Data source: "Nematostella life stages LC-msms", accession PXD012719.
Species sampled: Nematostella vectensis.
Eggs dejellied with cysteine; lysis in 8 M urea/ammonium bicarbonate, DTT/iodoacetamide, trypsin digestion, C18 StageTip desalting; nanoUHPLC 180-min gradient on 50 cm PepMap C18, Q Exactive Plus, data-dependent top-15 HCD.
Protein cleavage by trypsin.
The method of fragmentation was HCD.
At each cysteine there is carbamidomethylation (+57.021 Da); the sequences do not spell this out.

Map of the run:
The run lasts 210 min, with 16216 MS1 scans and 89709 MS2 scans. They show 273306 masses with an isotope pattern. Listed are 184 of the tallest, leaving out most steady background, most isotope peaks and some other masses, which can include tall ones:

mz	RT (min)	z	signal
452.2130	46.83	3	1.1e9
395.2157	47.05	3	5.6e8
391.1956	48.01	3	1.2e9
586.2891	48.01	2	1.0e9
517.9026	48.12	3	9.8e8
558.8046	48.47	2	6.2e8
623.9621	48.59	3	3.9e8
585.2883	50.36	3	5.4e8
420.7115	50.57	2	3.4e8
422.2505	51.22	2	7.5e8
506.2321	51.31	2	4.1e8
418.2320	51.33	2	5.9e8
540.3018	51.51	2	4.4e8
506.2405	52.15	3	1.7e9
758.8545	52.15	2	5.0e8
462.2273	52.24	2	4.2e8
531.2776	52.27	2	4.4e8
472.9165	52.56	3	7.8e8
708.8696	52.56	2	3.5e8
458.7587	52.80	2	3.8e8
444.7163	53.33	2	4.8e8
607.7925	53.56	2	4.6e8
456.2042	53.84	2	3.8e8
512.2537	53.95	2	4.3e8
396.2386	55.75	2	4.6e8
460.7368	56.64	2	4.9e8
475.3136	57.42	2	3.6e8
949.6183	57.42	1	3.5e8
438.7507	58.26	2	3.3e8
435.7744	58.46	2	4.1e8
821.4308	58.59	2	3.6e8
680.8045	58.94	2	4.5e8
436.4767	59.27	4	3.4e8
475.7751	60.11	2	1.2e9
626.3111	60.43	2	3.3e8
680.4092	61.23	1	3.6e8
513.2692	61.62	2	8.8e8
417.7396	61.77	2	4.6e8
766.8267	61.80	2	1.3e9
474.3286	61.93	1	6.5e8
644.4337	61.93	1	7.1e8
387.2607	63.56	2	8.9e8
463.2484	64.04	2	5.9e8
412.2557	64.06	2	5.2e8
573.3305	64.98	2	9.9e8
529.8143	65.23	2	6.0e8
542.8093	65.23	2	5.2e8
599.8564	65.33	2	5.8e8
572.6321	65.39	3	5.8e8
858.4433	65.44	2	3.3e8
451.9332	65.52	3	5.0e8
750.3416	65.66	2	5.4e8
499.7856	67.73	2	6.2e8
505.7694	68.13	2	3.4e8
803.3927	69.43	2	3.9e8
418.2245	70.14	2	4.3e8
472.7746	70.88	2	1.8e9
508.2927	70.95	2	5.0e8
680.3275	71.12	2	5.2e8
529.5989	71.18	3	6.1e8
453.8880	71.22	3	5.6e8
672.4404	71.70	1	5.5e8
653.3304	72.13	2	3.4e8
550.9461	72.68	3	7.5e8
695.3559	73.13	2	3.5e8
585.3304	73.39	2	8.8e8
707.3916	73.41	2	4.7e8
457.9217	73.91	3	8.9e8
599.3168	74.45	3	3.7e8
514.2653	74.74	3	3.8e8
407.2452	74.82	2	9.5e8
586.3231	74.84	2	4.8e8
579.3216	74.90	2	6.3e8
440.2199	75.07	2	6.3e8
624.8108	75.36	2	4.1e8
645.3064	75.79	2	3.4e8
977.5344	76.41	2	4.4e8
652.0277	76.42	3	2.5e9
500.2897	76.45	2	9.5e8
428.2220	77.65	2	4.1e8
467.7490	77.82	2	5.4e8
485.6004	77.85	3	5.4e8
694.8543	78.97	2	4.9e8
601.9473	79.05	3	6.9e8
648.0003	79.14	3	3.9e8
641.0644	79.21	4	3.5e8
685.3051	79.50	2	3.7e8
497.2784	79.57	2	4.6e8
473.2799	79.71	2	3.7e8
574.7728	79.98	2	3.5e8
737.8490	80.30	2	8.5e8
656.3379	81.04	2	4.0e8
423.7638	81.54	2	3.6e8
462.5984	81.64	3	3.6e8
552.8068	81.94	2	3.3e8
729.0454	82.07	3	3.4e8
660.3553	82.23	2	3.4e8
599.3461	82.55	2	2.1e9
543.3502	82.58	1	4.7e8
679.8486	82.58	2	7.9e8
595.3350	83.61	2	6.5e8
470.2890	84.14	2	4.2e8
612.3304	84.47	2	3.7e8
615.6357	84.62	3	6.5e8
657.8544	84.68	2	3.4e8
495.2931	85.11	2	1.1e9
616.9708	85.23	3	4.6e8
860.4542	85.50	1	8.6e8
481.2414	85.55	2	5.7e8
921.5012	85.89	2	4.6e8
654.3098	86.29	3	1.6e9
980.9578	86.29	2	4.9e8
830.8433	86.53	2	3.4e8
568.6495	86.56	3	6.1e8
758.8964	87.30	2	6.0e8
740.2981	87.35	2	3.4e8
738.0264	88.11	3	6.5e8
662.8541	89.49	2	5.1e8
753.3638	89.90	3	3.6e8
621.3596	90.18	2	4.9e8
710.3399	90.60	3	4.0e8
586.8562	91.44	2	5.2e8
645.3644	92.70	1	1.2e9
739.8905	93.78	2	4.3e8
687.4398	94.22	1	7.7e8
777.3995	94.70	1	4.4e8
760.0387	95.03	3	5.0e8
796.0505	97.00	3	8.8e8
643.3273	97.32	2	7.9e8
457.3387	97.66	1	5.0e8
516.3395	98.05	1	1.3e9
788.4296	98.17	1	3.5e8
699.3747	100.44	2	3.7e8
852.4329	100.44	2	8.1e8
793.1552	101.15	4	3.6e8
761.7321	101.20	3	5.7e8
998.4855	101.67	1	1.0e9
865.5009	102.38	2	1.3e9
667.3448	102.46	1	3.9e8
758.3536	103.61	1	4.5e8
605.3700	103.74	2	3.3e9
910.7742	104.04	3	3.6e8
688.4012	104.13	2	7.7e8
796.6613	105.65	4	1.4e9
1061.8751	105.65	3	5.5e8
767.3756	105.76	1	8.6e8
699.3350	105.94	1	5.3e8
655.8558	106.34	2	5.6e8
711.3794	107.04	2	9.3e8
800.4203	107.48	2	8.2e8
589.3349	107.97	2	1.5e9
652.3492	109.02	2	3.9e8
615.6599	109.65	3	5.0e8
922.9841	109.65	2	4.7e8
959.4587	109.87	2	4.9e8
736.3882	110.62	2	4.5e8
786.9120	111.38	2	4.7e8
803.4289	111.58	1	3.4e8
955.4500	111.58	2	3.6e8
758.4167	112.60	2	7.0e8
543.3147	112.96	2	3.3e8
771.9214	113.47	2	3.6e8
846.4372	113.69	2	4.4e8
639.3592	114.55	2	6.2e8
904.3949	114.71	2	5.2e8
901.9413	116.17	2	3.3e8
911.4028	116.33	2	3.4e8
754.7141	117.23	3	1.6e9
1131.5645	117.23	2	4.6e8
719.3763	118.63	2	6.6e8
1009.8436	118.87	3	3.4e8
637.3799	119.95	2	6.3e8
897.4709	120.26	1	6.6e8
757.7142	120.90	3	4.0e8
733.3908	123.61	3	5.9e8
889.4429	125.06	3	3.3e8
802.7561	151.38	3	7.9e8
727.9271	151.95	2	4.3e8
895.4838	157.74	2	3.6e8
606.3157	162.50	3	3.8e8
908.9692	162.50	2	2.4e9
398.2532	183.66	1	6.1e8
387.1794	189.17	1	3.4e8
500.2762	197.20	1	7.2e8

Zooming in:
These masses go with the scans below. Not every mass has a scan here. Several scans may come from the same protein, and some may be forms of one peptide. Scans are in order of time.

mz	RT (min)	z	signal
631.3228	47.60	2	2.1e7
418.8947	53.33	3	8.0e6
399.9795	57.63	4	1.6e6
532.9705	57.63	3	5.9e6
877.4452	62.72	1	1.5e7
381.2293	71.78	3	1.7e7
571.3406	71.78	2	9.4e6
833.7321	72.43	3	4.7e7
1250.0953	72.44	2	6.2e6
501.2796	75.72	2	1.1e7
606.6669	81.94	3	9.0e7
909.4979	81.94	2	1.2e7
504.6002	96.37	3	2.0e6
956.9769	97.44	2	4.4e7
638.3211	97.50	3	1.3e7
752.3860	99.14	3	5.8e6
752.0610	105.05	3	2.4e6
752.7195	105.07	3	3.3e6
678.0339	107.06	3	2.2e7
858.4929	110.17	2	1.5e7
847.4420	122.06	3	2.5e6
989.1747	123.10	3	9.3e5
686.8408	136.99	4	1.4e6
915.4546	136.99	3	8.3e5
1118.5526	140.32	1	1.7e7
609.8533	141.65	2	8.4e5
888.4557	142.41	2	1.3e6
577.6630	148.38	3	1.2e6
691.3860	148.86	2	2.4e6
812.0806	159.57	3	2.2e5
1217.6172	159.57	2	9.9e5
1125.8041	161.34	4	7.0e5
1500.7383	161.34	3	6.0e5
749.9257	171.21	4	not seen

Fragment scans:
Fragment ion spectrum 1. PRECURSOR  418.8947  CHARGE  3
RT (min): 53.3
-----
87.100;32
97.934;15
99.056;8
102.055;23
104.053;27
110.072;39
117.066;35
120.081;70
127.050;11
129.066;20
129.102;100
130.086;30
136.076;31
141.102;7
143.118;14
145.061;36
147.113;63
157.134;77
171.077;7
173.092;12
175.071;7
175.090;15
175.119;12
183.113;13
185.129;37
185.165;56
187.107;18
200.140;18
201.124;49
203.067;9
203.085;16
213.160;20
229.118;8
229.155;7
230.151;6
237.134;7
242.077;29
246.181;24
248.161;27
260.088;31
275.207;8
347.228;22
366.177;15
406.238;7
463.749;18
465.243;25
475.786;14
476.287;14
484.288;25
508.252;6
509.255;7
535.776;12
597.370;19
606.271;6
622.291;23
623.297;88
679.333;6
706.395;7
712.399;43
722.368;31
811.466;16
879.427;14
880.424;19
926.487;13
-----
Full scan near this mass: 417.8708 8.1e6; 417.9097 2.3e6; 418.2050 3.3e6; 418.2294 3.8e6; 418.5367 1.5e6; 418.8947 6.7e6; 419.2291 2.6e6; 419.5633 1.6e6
Call: LAGSDVDIHVTK
Reliability: 99%
Interpreted peaks: 110.072 is imm H; 129.102 is y1-H2O; 130.086 is y1-NH3; 147.113 is y1; 157.134 is a2; 185.129 is b2; 230.151 is y2-H2O; 242.077 is GSD-H2O internal; 248.161 is y2; 260.088 is GSD internal; 347.228 is y3; 366.177 is DIH internal; 406.238 is y7(2+); 463.749 is y8(2+); 465.243 is VDIH internal; 484.288 is y4; 535.776 is y10(2+); 597.370 is y5; 712.399 is y6; 811.466 is y7; 926.487 is y8

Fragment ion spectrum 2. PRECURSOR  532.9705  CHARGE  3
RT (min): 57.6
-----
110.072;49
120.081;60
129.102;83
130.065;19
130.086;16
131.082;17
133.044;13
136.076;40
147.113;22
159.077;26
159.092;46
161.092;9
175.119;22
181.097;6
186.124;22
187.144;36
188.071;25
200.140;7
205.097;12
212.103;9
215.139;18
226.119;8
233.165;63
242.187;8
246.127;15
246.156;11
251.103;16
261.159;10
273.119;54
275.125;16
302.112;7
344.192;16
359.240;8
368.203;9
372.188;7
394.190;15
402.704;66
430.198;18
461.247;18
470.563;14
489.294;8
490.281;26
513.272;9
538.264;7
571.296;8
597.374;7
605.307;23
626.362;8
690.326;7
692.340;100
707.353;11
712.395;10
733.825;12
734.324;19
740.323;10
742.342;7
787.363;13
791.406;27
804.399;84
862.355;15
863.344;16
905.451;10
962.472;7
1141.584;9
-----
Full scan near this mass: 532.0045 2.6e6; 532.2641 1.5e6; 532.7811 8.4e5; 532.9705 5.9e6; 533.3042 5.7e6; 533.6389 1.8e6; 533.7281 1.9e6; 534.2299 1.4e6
Relative to scan 1, the neutral mass is about 342.23 Da heavier. The peaks in common include that scan's y1, y5 and y6.
Call: LKTLAGSDVDIHVTK
Reliability: 90%
Interpreted peaks: 110.072 is imm H; 129.102 is y1-H2O; 130.086 is y1-NH3; 147.113 is y1; 242.187 is b2; 571.296 is y11(2+); 597.374 is y5; 712.395 is y6; 1141.584 is y11

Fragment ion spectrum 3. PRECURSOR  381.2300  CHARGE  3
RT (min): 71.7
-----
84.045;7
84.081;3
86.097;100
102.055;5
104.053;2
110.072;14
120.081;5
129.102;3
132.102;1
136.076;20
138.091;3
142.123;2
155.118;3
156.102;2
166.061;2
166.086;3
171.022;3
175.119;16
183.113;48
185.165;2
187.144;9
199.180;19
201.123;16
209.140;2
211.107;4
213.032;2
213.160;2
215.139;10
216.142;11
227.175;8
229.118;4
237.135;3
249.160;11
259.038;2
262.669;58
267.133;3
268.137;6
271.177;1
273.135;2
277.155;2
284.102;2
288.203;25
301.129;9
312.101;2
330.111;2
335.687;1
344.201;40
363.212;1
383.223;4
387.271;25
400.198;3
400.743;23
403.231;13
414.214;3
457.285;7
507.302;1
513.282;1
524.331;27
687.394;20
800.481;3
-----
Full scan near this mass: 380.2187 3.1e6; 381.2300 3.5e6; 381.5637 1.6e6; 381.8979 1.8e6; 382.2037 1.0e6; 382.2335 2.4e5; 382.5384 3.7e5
Call: EVLLYHVIR
Reliability: 99%
Interpreted peaks: 84.045 is imm E-H2O; 86.097 is imm L/I; 102.055 is a1; 110.072 is imm H; 136.076 is imm Y; 175.119 is y1; 185.165 is VL-CO internal; 199.180 is LL-CO internal; 201.123 is a2; 209.140 is HV-CO internal; 211.107 is b2-H2O; 213.160 is VL internal; 227.175 is LL internal; 229.118 is b2; 237.135 is HV internal; 249.160 is LY-CO internal; 262.669 is y4(2+); 271.177 is y2-NH3; 273.135 is YH-CO internal; 277.155 is LY internal; 288.203 is y2; 301.129 is YH internal; 335.687 is y5-NH3(2+); 344.201 is y5(2+); 387.271 is y3; 400.198 is YHV internal; 400.743 is y6(2+); 414.214 is LYH internal; 457.285 is y7(2+); 507.302 is y4-NH3; 513.282 is LYHV internal; 524.331 is y4; 687.394 is y5; 800.481 is y6

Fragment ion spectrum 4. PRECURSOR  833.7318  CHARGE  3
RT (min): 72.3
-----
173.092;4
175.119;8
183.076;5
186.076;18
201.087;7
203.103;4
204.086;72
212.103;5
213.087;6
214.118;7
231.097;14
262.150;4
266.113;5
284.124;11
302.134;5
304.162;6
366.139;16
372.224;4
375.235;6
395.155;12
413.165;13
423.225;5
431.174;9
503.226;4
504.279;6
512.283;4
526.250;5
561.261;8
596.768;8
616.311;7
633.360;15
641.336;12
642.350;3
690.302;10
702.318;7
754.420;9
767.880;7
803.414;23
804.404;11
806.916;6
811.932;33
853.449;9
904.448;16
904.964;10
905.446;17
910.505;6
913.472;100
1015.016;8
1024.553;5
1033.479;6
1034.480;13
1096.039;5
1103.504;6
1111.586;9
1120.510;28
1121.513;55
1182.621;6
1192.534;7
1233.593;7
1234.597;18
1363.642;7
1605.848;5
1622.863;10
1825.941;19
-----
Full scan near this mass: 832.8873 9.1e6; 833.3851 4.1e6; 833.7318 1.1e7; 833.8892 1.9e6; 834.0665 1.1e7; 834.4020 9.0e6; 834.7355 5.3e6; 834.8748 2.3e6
Call: VNLN[+876.3223]ASNGVLHELSR
Reliability: 90%
Interpreted peaks: 175.119 is y1; 186.076 is HexNAc-H2O oxonium; 204.086 is HexNAc oxonium; 214.118 is b2; 262.150 is y2; 366.139 is HexHexNAc oxonium; 375.235 is y3; 504.279 is y4; 512.283 is b5; 616.311 is b12-NH3(2+); 641.336 is y5; 754.420 is y6; 811.932 is Y0(2+); 910.505 is y8; 913.472 is Y1(2+); 1015.016 is Y2(2+); 1024.553 is y9; 1096.039 is Y3(2+); 1111.586 is y10; 1182.621 is y11; 1622.863 is Y0; 1825.941 is Y1

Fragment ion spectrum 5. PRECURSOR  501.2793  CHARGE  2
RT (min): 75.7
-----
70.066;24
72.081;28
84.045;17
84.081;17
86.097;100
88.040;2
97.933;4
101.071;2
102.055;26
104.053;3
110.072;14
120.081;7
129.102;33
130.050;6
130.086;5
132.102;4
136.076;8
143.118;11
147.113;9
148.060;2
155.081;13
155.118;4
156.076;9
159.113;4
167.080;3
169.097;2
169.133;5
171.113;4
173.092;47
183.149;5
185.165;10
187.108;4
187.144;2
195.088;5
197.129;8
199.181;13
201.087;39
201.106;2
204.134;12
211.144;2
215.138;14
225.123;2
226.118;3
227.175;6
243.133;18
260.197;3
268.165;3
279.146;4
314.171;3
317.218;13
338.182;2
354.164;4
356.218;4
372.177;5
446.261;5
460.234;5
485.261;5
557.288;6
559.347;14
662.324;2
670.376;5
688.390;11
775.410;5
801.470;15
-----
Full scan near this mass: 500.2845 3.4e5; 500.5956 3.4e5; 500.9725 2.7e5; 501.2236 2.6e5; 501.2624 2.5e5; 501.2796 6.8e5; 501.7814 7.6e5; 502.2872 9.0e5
Call: LEEIAEGIK
Reliability: 99%
Interpreted peaks: 84.045 is imm E-H2O; 84.081 is imm K-NH3; 86.097 is imm L/I; 102.055 is imm E; 129.102 is y1-H2O; 130.086 is y1-NH3; 147.113 is y1; 215.138 is a2; 225.123 is b2-H2O; 243.133 is b2; 260.197 is y2; 314.171 is EIA internal; 317.218 is y3; 354.164 is b3-H2O; 372.177 is b3; 446.261 is y4; 485.261 is b4

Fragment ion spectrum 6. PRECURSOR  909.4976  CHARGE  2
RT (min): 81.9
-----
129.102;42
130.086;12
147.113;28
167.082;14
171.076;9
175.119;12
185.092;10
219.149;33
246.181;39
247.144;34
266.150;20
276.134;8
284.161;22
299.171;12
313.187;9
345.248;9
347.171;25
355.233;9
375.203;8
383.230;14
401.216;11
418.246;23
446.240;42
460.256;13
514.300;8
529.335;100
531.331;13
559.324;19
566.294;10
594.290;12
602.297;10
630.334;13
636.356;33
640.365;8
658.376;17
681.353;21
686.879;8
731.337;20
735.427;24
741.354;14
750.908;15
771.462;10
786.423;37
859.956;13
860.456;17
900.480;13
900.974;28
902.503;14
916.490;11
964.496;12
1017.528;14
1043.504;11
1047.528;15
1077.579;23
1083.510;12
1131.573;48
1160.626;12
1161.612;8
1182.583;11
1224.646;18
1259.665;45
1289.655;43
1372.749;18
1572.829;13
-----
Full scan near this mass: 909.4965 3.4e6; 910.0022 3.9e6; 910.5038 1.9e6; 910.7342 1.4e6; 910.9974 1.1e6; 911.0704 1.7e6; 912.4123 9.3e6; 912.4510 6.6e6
Call: VFAGAIKNDMLEPSVVK
Reliability: 99%
Interpreted peaks: 129.102 is y1-H2O; 130.086 is y1-NH3; 147.113 is y1; 167.082 is PS-H2O internal; 185.092 is PS internal; 219.149 is a2; 246.181 is y2; 247.144 is b2; 266.150 is PSV-H2O internal; 276.134 is FAG internal; 284.161 is PSV internal; 313.187 is AGAI internal; 345.248 is y3; 347.171 is FAGA internal; 375.203 is b4; 383.230 is PSVV internal; 418.246 is a5; 446.240 is b5; 529.335 is y5; 531.331 is a6; 559.324 is b6; 566.294 is y10(2+); 630.334 is y11(2+); 640.365 is y6-H2O; 658.376 is y6; 686.879 is y12(2+); 750.908 is y14(2+); 771.462 is y7; 786.423 is y15(2+); 859.956 is y16(2+); 860.456 is y16(2+) M+1; 900.974 is p-NH3(2+); 902.503 is y8; 916.490 is b9; 1017.528 is y9; 1047.528 is b10; 1131.573 is y10; 1259.665 is y11; 1289.655 is b12; 1372.749 is y12

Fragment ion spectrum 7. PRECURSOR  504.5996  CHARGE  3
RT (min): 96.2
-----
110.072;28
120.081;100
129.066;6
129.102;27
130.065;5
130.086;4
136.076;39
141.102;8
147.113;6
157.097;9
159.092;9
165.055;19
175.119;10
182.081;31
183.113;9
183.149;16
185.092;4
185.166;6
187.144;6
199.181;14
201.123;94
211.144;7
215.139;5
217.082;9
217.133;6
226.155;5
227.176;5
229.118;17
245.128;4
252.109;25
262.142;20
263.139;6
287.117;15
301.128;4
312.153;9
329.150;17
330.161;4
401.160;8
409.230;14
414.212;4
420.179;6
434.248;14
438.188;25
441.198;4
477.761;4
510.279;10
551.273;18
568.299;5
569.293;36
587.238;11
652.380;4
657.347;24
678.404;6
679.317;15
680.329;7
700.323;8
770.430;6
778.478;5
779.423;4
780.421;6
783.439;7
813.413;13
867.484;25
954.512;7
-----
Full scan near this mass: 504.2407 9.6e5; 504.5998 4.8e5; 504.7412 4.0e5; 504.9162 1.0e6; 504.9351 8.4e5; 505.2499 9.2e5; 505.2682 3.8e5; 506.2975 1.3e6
Call: DLDTLSPIFTPHR
Reliability: 99%
Interpreted peaks: 110.072 is imm H; 120.081 is imm F; 175.119 is y1; 201.123 is a2; 229.118 is b2; 409.230 is y3; 434.248 is y7(2+); 477.761 is y8(2+); 510.279 is y4; 657.347 is y5; 770.430 is y6; 867.484 is y7; 954.512 is y8

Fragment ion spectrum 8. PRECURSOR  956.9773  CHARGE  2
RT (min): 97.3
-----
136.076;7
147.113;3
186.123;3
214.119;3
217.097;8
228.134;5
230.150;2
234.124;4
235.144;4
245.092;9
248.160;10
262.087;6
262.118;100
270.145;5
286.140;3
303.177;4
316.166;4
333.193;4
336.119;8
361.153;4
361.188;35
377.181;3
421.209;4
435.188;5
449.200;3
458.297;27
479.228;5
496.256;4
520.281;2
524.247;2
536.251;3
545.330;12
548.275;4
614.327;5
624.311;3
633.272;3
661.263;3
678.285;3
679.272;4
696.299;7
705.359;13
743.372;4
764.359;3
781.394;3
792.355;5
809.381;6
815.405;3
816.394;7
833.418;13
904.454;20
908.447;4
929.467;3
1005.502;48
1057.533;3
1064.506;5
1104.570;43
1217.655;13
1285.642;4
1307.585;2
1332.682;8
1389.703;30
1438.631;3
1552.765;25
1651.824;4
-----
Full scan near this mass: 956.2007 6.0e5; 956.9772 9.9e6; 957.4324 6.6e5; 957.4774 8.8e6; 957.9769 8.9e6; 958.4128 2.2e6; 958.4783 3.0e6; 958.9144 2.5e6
Call: FNVYGDIVTAQCSPITK
Reliability: 99%
Interpreted peaks: 136.076 is imm Y; 147.113 is y1; 186.123 is NV-CO internal; 214.119 is NV internal; 230.150 is y2-H2O; 234.124 is a2; 245.092 is b2-NH3; 248.160 is y2; 262.118 is b2; 286.140 is GDI internal; 333.193 is a3; 336.119 is YGD internal; 361.188 is b3; 377.181 is NVY internal; 435.188 is VYGD internal; 449.200 is YGDI internal; 458.297 is y4; 496.256 is a4; 524.247 is b4; 545.330 is y5; 678.285 is b6-H2O; 679.272 is b6-NH3; 696.299 is b6; 705.359 is y6; 792.355 is b7-NH3; 809.381 is b7; 815.405 is y7-H2O; 816.394 is y7-NH3; 833.418 is y7; 904.454 is y8; 908.447 is b8; 1005.502 is y9; 1104.570 is y10; 1217.655 is y11; 1332.682 is y12; 1389.703 is y13; 1438.631 is b13-NH3; 1552.765 is y14; 1651.824 is y15
Looks chimeric with: LNITSVDIQSVEPVDQR [z=2] - 228.134 is b2; 303.177 is y2; 614.327 is y5; 743.372 is y6; 929.467 is y8; 1057.533 is y9; 1285.642 is y11

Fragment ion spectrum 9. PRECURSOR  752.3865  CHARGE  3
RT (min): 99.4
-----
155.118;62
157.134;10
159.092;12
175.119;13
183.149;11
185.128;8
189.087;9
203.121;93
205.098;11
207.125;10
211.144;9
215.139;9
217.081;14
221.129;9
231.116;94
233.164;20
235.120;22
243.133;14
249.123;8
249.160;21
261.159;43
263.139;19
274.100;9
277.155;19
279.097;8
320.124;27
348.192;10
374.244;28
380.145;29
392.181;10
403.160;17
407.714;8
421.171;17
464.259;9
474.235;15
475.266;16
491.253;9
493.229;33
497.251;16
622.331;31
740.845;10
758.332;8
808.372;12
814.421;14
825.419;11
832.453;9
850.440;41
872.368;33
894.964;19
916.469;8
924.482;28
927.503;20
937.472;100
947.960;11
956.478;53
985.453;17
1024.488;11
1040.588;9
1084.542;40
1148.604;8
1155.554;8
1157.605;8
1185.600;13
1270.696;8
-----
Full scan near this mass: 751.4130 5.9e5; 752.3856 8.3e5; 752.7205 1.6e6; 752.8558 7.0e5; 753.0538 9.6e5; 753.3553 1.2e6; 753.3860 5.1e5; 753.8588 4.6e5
Call: VMLPPGHGPITGLINNM[+15.9949]PHPF
Reliability: 90%
Interpreted peaks: 203.121 is a2; 231.116 is b2; 263.139 is y2; 493.229 is y8(2+); 497.251 is y4; 758.332 is y6; 808.372 is y7-CH4SO; 872.368 is y7; 924.482 is y18-CH4SO(2+); 947.960 is y18-NH3(2+); 956.478 is y18(2+); 985.453 is y8; 1155.554 is y10; 1157.605 is b12; 1270.696 is b13

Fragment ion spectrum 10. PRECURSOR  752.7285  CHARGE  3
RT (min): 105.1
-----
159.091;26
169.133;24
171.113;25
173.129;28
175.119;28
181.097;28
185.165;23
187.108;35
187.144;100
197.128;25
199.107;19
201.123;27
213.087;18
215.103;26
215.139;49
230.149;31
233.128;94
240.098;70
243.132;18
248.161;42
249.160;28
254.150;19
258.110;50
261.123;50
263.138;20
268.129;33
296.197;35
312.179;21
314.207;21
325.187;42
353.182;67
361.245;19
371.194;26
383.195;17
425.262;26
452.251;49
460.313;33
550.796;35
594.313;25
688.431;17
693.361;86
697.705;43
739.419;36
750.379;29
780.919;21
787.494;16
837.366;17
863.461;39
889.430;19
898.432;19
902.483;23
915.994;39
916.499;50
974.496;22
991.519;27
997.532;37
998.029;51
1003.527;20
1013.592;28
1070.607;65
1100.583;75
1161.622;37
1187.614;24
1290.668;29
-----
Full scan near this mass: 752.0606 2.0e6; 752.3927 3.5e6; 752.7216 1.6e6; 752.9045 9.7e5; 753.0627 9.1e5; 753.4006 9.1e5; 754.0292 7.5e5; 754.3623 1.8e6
Call: YPYGTIEMTKGPEVIDVLTK selected as M+2
Reliability: 90%
Interpreted peaks: 230.149 is y2-H2O; 233.128 is a2; 248.161 is y2; 261.123 is b2; 296.197 is VLT-H2O internal; 314.207 is VLT internal; 361.245 is y3; 383.195 is GPEV internal; 460.313 is y4; 688.431 is y6; 697.705 is y19(3+); 787.494 is y7; 889.430 is b16-NH3(2+); 915.994 is y17(2+); 916.499 is y17(2+) M+1; 997.532 is y18(2+); 998.029 is y18(2+) M+1; 1013.592 is y9; 1070.607 is y10

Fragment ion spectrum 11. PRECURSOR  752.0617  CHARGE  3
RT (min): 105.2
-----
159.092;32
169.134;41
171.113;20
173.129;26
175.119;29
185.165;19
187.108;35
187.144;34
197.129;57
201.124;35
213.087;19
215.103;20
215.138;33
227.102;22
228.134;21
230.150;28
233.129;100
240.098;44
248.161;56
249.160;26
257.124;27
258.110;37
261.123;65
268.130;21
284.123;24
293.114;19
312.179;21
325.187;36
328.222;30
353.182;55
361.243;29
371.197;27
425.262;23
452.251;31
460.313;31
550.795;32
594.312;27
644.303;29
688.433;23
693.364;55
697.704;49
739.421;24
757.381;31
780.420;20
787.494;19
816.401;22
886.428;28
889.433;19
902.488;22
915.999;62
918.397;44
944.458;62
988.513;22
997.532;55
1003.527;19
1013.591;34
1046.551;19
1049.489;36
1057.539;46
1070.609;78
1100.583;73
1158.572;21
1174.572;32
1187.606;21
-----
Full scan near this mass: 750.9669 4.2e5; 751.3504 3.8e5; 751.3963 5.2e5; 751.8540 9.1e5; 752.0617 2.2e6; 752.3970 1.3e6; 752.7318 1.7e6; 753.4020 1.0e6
Call: YPYGTIEMTKGPEVIDVLTK
Reliability: 99%
Interpreted peaks: 230.150 is y2-H2O; 233.129 is a2; 248.161 is y2; 261.123 is b2; 284.123 is GPE internal; 361.243 is y3; 460.313 is y4; 697.704 is y19(3+); 780.420 is y14(2+); 787.494 is y7; 915.999 is y17(2+); 997.532 is y18(2+); 1013.591 is y9; 1070.609 is y10

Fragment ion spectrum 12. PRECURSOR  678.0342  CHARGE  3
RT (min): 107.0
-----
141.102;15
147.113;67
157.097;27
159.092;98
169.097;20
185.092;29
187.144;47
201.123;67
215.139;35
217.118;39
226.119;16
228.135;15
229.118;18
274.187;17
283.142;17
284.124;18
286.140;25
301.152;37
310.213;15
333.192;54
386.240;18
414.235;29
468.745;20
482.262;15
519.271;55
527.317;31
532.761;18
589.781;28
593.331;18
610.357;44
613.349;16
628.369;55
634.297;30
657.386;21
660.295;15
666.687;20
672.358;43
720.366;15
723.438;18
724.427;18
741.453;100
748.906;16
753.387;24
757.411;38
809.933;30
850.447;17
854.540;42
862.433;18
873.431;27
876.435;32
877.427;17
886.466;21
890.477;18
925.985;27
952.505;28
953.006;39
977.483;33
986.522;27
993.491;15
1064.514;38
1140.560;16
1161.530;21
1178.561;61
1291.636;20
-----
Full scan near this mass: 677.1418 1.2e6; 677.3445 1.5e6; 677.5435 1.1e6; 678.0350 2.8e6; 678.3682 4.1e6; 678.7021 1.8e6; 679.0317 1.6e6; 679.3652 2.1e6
Call: KGDILTLLNSTNKDWWK
Reliability: 99%
Interpreted peaks: 147.113 is y1; 159.092 is imm W; 169.097 is b2-NH3; 187.144 is LT-CO internal; 201.123 is DI-CO internal; 215.139 is LT internal; 228.135 is LN internal; 229.118 is DI internal; 283.142 is b3-H2O; 284.124 is b3-NH3; 286.140 is GDI internal; 301.152 is b3; 333.192 is y2; 386.240 is a4; 414.235 is b4; 519.271 is y3; 527.317 is b5; 532.761 is y8(2+); 589.781 is y9(2+); 610.357 is b6-H2O; 628.369 is b6; 634.297 is y4; 672.358 is p-NH3(3+); 723.438 is b7-H2O; 724.427 is b7-NH3; 741.453 is b7; 748.906 is b14-NH3(2+); 753.387 is y12(2+); 757.411 is b14(2+); 809.933 is y13(2+); 850.447 is b15(2+); 854.540 is b8; 876.435 is y6; 952.505 is y16(2+); 953.006 is y16(2+) M+1; 977.483 is y7; 1064.514 is y8; 1161.530 is y9-NH3; 1178.561 is y9; 1291.636 is y10

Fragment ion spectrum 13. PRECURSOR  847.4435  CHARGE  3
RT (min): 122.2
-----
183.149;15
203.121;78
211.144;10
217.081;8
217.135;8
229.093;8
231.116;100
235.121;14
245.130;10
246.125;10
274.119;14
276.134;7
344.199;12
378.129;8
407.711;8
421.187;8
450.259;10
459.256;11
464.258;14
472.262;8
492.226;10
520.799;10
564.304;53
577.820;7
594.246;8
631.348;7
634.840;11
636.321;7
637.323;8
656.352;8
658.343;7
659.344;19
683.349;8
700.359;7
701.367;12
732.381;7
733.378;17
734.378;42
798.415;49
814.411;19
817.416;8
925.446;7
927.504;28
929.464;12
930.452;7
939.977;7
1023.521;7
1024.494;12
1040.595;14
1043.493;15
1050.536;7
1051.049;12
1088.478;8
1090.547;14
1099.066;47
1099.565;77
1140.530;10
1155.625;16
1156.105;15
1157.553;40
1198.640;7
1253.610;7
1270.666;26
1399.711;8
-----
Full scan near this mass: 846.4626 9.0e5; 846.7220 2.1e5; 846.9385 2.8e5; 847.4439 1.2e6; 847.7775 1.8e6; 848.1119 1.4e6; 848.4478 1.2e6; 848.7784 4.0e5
Relative to scan 9, this peptide measures about 285.17 Da heavier. The peaks in common include that scan's b2. Shifted by that mass, divided by the ion's charge: that scan's y6 to 1043.493 (y9 here), y7 to 1157.553 (y10 here), y18(2+) to 1099.066 (y21(2+) here).
Call: VMLPPGHGPITGLINNMPHPFSTL
Reliability: 90%
Interpreted peaks: 183.149 is LP-CO internal; 203.121 is a2; 211.144 is LP internal; 217.135 is ML-CO internal; 229.093 is NN internal; 231.116 is b2; 235.121 is PH internal; 245.130 is ML internal; 344.199 is b3; 564.304 is y5; 683.349 is y6-H2O; 701.367 is y6; 732.381 is b7; 798.415 is y7; 929.464 is y8; 1043.493 is y9; 1050.536 is y20(2+); 1090.547 is y21-NH3(2+); 1099.066 is y21(2+); 1099.565 is y21(2+) M+1; 1140.530 is y10-NH3; 1155.625 is y22(2+); 1157.553 is y10; 1253.610 is y11-NH3; 1270.666 is p(2+)

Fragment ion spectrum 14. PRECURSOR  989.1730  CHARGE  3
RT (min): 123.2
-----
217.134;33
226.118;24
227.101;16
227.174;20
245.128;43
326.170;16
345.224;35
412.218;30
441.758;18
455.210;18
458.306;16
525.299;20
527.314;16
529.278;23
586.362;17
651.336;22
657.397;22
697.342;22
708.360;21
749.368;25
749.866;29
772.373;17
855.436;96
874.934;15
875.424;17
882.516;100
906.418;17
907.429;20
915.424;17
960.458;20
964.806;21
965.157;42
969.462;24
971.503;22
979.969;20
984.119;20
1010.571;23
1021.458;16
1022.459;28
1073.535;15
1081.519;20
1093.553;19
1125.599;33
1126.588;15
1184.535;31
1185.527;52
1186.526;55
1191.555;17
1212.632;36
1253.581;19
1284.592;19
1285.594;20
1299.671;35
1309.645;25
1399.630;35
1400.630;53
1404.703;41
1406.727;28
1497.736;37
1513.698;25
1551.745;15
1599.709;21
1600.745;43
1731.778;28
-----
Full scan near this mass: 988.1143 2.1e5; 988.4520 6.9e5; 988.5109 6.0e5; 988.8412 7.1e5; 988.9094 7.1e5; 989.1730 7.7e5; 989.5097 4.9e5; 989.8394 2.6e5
Call: HDVSVLGFPEVELELSSDQPQAQIAVR selected as M+2
Reliability: 99%
Interpreted peaks: 326.170 is PEV internal; 345.224 is y3; 441.758 is y8(2+); 455.210 is PEVE internal; 458.306 is y4; 586.362 is y5; 651.336 is b6; 657.397 is y6; 697.342 is PEVELE internal; 708.360 is b7; 855.436 is b8; 882.516 is y8; 1010.571 is y9; 1081.519 is b10; 1125.599 is y10; 1212.632 is y11; 1299.671 is y12; 1309.645 is b12; 1404.703 is b13-H2O; 1551.745 is b14

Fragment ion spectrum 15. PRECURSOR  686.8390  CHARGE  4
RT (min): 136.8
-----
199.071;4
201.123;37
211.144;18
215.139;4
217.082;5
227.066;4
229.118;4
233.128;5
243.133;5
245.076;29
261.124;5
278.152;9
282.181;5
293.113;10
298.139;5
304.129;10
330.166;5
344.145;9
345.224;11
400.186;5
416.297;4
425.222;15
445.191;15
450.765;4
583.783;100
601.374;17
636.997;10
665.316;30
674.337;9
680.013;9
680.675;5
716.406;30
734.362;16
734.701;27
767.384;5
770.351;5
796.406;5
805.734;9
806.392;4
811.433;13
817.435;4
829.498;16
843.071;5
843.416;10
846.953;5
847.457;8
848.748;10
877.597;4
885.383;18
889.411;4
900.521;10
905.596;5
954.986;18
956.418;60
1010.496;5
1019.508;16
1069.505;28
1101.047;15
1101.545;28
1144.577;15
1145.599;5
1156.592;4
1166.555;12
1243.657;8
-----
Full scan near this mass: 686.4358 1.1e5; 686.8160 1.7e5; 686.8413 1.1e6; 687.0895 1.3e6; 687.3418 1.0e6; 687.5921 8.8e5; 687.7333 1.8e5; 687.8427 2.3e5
Call: SLEDVYESEAHQIVDEAIDNALKR
Reliability: 99%
Interpreted peaks: 201.123 is b2; 330.166 is b3; 344.145 is EDV internal; 416.297 is y3; 445.191 is b4; 450.765 is y8(2+); 601.374 is y5; 636.997 is y17(3+); 680.013 is y18(3+); 716.406 is y6; 734.362 is y19(3+); 734.701 is y19(3+) M+1; 767.384 is y20(3+); 805.734 is y21(3+); 811.433 is y14(2+); 829.498 is y7; 846.953 is y15(2+); 847.457 is y15(2+) M+1; 848.748 is y22(3+); 900.521 is y8; 954.986 is y17(2+); 1010.496 is y18-H2O(2+); 1019.508 is y18(2+); 1101.047 is y19(2+); 1101.545 is y19(2+) M+1; 1144.577 is y10; 1243.657 is y11

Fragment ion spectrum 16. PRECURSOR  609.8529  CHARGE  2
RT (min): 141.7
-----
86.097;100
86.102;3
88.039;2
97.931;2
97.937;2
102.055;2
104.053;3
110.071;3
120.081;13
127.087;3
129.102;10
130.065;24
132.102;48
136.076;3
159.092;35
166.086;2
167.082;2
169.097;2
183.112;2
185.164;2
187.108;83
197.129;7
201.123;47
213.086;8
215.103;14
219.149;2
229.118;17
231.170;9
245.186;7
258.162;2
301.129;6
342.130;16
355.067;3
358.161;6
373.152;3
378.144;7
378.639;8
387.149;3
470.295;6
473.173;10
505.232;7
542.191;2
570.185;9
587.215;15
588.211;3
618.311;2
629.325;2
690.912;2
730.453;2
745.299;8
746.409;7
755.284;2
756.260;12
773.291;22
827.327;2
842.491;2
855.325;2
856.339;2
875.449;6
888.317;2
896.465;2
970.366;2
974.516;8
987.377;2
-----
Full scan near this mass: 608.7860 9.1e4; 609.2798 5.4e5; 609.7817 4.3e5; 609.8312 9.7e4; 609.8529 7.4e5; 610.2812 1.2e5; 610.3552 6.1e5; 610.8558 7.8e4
Call: DIEFLKEVLL
Reliability: 99%
Interpreted peaks: 86.097 is imm L/I; 88.039 is a1; 102.055 is imm E; 120.081 is imm F; 132.102 is y1; 201.123 is a2; 229.118 is b2; 245.186 is y2; 358.161 is b3; 470.295 is LKEV internal; 505.232 is b4; 618.311 is b5; 746.409 is b6; 875.449 is b7; 974.516 is b8

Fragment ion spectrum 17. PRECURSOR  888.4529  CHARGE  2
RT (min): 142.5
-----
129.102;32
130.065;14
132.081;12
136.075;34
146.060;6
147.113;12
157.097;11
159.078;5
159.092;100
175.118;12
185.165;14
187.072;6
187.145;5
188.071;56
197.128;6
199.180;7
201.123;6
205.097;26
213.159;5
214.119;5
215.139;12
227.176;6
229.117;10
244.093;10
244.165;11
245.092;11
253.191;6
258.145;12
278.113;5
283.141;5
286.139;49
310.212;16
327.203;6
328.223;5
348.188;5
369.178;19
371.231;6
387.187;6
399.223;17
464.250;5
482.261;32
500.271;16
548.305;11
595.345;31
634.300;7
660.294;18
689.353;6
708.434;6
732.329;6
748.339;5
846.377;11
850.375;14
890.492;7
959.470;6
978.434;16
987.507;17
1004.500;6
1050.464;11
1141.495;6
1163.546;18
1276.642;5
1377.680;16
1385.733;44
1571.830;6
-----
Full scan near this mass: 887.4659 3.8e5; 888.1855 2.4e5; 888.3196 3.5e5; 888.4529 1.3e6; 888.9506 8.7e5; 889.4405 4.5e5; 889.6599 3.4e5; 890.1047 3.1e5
Call: GDILTLLNSTNKDWW
Reliability: 99%
Interpreted peaks: 159.092 is imm W; 187.145 is LT-CO internal; 197.128 is LT-H2O internal; 199.180 is IL-CO internal; 201.123 is DI-CO internal; 205.097 is y1; 215.139 is LT internal; 227.176 is IL internal; 229.117 is DI internal; 258.145 is a3; 286.139 is b3; 310.212 is ILT-H2O internal; 328.223 is ILT internal; 371.231 is a4; 399.223 is b4; 482.261 is b5-H2O; 500.271 is b5; 595.345 is b6-H2O; 634.300 is y4; 689.353 is y11(2+); 708.434 is b7-H2O; 748.339 is y5; 1050.464 is y8; 1163.546 is y9; 1276.642 is y10; 1377.680 is y11; 1385.733 is b13; 1571.830 is b14

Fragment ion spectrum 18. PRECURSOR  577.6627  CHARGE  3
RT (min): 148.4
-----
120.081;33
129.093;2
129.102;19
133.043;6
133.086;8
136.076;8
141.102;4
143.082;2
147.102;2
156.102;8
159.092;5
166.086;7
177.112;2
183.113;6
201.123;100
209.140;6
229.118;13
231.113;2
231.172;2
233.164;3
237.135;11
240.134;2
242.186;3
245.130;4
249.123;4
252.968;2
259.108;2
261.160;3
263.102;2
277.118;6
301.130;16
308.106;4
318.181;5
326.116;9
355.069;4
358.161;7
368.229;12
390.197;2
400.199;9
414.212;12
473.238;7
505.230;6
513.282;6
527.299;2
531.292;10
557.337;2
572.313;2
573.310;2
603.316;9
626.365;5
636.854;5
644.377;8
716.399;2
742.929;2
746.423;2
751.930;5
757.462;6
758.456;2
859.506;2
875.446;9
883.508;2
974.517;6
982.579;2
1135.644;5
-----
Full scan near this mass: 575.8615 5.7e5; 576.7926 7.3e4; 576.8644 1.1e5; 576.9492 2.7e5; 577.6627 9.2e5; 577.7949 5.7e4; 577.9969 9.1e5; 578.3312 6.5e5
Compared with scan 16, this peptide measures about 512.28 Da heavier. Recurring here: that scan's b2, b3, b4, b7 and b8. Shifted by that mass: scan 16's y1 to 644.377 (y5 here), y2 to 757.462 (y6 here).
Call: DIEFLKEVLLYHVI
Reliability: 99%
Interpreted peaks: 120.081 is imm F; 136.076 is imm Y; 201.123 is a2; 209.140 is HV-CO internal; 229.118 is b2; 231.172 is y2; 233.164 is FL-CO internal; 237.135 is HV internal; 242.186 is LK internal; 249.123 is EF-CO internal; 259.108 is EF-H2O internal; 261.160 is FL internal; 277.118 is EF internal; 301.130 is YH internal; 358.161 is b3; 368.229 is y3; 400.199 is YHV internal; 414.212 is LYH internal; 505.230 is b4; 513.282 is y4-H2O; 527.299 is LLYH internal; 531.292 is y4; 557.337 is y9(2+); 644.377 is y5; 742.929 is y12-H2O(2+); 751.930 is y12(2+); 757.462 is y6; 875.446 is b7; 974.517 is b8

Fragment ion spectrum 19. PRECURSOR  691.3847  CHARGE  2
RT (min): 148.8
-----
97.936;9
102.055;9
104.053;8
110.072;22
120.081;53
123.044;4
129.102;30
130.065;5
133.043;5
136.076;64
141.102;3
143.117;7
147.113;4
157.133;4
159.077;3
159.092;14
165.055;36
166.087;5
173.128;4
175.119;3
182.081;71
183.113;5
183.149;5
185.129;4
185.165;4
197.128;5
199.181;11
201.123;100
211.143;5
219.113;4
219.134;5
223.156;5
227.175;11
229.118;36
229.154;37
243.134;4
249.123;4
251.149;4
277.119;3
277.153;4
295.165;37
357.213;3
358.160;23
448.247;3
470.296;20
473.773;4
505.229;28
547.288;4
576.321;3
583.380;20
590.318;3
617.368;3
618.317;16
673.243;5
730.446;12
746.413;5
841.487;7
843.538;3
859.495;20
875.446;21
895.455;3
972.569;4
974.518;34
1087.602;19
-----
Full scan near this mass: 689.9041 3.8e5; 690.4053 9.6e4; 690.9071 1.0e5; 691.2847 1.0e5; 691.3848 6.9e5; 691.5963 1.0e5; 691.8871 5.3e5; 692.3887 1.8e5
Compared with scan 16, the neutral mass is about 163.06 Da heavier. The peaks in common include that scan's b2, b3, b4, b5, b6, b7 and b8. Moved by the same mass: that scan's y1 to 295.165 (y2 here).
Call: DIEFLKEVLLY
Reliability: 99%
Interpreted peaks: 102.055 is imm E; 120.081 is imm F; 136.076 is imm Y; 182.081 is y1; 199.181 is LL-CO internal; 201.123 is a2; 227.175 is LL internal; 229.118 is b2; 243.134 is IE internal; 249.123 is EF-CO internal; 277.119 is EF internal; 277.153 is y2-H2O; 295.165 is y2; 357.213 is KEV internal; 358.160 is b3; 470.296 is LKEV internal; 505.229 is b4; 590.318 is a5; 618.317 is b5; 746.413 is b6; 875.446 is b7; 974.518 is b8; 1087.602 is b9

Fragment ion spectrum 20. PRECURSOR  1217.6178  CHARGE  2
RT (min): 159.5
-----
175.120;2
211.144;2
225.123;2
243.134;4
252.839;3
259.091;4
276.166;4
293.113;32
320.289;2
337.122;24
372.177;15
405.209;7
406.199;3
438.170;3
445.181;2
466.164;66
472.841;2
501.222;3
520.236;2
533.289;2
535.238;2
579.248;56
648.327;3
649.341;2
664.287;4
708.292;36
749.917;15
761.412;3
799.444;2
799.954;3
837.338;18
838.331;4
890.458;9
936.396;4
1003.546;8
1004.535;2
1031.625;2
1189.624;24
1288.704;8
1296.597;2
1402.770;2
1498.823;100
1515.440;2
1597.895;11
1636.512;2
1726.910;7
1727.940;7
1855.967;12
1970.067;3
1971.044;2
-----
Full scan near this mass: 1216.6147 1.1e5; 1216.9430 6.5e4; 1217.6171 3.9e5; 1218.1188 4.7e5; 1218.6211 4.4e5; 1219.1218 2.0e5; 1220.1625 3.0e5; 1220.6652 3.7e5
Call: [+42.0106]-MYEIEEVPLVWIELKDETR
Reliability: 99%
Interpreted peaks: 175.120 is y1; 211.144 is PL internal; 225.123 is EI-H2O internal; 243.134 is EI internal; 259.091 is EE internal; 276.166 is y2; 293.113 is YE internal; 337.122 is b2; 372.177 is EIE internal; 405.209 is y3; 406.199 is YEI internal; 438.170 is a3; 466.164 is b3; 501.222 is EIEE internal; 520.236 is y4; 535.238 is YEIE internal; 579.248 is b4; 648.327 is y5; 708.292 is b5; 749.917 is y12(2+); 761.412 is y6; 799.444 is y13(2+); 837.338 is b6; 890.458 is y7; 936.396 is b7; 1003.546 is y8; 1189.624 is y9; 1288.704 is y10; 1498.823 is y12; 1597.895 is y13; 1855.967 is y15

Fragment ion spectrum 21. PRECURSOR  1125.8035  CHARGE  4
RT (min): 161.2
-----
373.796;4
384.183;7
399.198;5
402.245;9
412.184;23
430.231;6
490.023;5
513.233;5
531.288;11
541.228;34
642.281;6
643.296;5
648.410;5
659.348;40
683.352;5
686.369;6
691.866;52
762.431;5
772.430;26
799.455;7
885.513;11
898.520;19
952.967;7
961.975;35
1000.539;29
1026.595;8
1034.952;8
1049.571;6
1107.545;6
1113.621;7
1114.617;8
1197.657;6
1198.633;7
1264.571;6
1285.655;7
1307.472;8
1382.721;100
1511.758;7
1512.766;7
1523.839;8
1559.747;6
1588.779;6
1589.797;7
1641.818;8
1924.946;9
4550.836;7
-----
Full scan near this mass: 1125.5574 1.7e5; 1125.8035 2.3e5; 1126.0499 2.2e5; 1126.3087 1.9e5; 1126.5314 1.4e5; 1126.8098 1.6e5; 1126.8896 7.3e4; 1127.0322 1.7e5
Call: LKSELDIVQGNVQVMSEMLTEMTPGQEEPGDLDLLQELNR selected as M+1
Reliability: 85%
Interpreted peaks: 384.183 is TPGQ internal; 399.198 is VQGN internal; 402.245 is y3; 412.184 is PGQE internal; 531.288 is y4; 659.348 is y5; 683.352 is y12-NH3(2+); 686.369 is b6; 691.866 is y12(2+); 762.431 is b14(2+); 772.430 is y6; 799.455 is b7; 885.513 is y7; 898.520 is b8; 952.967 is y17-H2O(2+); 961.975 is y17(2+); 1000.539 is y8; 1113.621 is y9; 1114.617 is y9 M+1; 1197.657 is b11; 1382.721 is y12; 1511.758 is y13; 1512.766 is y13 M+1; 1523.839 is b14

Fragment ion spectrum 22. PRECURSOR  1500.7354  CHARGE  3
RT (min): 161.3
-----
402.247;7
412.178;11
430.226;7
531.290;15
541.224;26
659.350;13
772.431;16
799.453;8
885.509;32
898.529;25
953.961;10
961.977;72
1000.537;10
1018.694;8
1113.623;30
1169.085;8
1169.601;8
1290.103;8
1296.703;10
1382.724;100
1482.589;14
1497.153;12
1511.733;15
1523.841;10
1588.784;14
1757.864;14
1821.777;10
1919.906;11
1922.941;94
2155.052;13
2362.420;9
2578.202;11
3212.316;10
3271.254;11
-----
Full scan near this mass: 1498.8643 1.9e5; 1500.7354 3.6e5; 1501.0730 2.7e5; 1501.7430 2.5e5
Call: LKSELDIVQGNVQVMSEMLTEMTPGQEEPGDLDLLQELNR selected as M+1
Reliability: 90%
Interpreted peaks: 402.247 is y3; 531.290 is y4; 541.224 is PGQEE internal; 659.350 is y5; 772.431 is y6; 799.453 is b7; 885.509 is y7; 898.529 is b8; 961.977 is y17(2+); 1000.537 is y8; 1113.623 is y9; 1296.703 is b12; 1382.724 is y12; 1523.841 is b14; 1922.941 is y17; 2155.052 is y19

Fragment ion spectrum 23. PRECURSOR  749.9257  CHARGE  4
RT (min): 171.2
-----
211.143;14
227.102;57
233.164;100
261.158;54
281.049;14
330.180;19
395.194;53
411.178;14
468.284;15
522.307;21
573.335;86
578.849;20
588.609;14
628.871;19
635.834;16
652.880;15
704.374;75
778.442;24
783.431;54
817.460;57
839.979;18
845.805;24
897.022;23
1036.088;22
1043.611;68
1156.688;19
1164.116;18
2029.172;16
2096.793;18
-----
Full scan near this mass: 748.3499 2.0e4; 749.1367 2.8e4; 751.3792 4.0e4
Call: SVLLTLTVLESCIKNCGHRFHVLVAK selected as M+2
Reliability: 55%
Other possibilities: TGLTLVSNVIKEALDLPEVSVLMGANLAK selected as M+1, probability 15%
Different peptides fit this precursor.
Interpreted peaks, taking the likeliest candidate: 783.431 is y13(2+); 839.979 is y14(2+); 1156.688 is b11

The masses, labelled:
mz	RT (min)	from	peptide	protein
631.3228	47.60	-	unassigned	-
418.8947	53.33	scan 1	LAGSDVDIHVTK	FAS1 domain-containing protein (A7SGF7)
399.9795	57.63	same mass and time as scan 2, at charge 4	LKTLAGSDVDIHVTK	FAS1 domain-containing protein (A7SGF7)
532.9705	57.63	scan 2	LKTLAGSDVDIHVTK	FAS1 domain-containing protein (A7SGF7)
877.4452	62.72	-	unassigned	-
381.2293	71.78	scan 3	EVLLYHVIR	FAS1 domain-containing protein (A7SGF7)
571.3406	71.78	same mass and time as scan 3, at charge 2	EVLLYHVIR	FAS1 domain-containing protein (A7SGF7)
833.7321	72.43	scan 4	VNLN[+876.3223]ASNGVLHELSR	FAS1 domain-containing protein (A7SGF7)
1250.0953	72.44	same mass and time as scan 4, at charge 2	VNLN[+876.3223]ASNGVLHELSR	FAS1 domain-containing protein (A7SGF7)
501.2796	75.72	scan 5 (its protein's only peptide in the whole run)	LEEIAEGIK	RWD domain-containing protein 1 (A7RPH3) (rests on one peptide)
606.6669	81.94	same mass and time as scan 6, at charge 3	VFAGAIKNDMLEPSVVK	FAS1 domain-containing protein (A7SGF7)
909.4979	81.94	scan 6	VFAGAIKNDMLEPSVVK	FAS1 domain-containing protein (A7SGF7)
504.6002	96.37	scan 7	DLDTLSPIFTPHR	TOM1-like protein 2 (A7S0W4)
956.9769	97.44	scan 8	FNVYGDIVTAQCSPITK	FAS1 domain-containing protein (A7SGF7)
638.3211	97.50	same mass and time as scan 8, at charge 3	FNVYGDIVTAQCSPITK	FAS1 domain-containing protein (A7SGF7)
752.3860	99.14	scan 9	VMLPPGHGPITGLINNM[+15.9949]PHPF	FAS1 domain-containing protein (A7SGF7)
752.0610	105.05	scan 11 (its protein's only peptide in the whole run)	YPYGTIEMTKGPEVIDVLTK	Beta-galactosidase (A7RFV4) (rests on one peptide)
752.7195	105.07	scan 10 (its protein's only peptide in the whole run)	YPYGTIEMTKGPEVIDVLTK selected as M+2	Beta-galactosidase (A7RFV4) (rests on one peptide)
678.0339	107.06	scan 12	KGDILTLLNSTNKDWWK	SH3 domain-containing protein (A7T9E3)
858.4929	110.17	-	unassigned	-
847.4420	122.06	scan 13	VMLPPGHGPITGLINNMPHPFSTL	FAS1 domain-containing protein (A7SGF7)
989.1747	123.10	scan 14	HDVSVLGFPEVELELSSDQPQAQIAVR selected as M+2	Xaa-Pro dipeptidyl-peptidase C-terminal domain-containing protein (A7SXL0)
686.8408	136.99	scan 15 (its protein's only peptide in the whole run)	SLEDVYESEAHQIVDEAIDNALKR	A-kinase anchor protein 14 (A7RYL6) (rests on one peptide)
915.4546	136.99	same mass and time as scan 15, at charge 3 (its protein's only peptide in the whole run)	SLEDVYESEAHQIVDEAIDNALKR	A-kinase anchor protein 14 (A7RYL6) (rests on one peptide)
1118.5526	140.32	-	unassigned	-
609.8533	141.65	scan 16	DIEFLKEVLL	FAS1 domain-containing protein (A7SGF7)
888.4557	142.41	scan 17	GDILTLLNSTNKDWW	SH3 domain-containing protein (A7T9E3)
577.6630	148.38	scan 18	DIEFLKEVLLYHVI	FAS1 domain-containing protein (A7SGF7)
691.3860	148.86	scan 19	DIEFLKEVLLY	FAS1 domain-containing protein (A7SGF7)
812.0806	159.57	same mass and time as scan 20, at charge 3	[+42.0106]-MYEIEEVPLVWIELKDETR	Xaa-Pro dipeptidyl-peptidase C-terminal domain-containing protein (A7SXL0)
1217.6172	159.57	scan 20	[+42.0106]-MYEIEEVPLVWIELKDETR	Xaa-Pro dipeptidyl-peptidase C-terminal domain-containing protein (A7SXL0)
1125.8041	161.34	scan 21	LKSELDIVQGNVQVMSEMLTEMTPGQEEPGDLDLLQELNR selected as M+1	TOM1-like protein 2 (A7S0W4)
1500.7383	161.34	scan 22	LKSELDIVQGNVQVMSEMLTEMTPGQEEPGDLDLLQELNR selected as M+1	TOM1-like protein 2 (A7S0W4)
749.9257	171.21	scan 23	SVLLTLTVLESCIKNCGHRFHVLVAK selected as M+2 (uncertain)	TOM1-like protein 2 (A7S0W4), if the peptide is right

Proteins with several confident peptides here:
- Scans 1, 2, 3, 4, 6, 8, 9, 13, 16, 18 and 19: 11 peptides of FAS1 domain-containing protein (NEMVEDRAFT_v1g170371, A7SGF7). These scans cover residues 30-44, 47-63, 72-127 and 198-212 of its 249 residues.
- Scans 7, 21 and 22: 2 peptides of TOM1-like protein 2 (NEMVEDRAFT_v1g100273, A7S0W4). These scans cover residues 155-167 and 226-265 of its 319 residues. Scan 23 may belong here too.
- Scans 12 and 17: 2 peptides of SH3 domain-containing protein (NEMVEDRAFT_v1g9379, A7T9E3). These scans cover residues 26-42 of its 61 residues.
- Scans 14 and 20: 2 peptides of Xaa-Pro dipeptidyl-peptidase C-terminal domain-containing protein (NEMVEDRAFT_v1g136834, A7SXL0). These scans cover residues 1-19 and 420-446 of its 536 residues.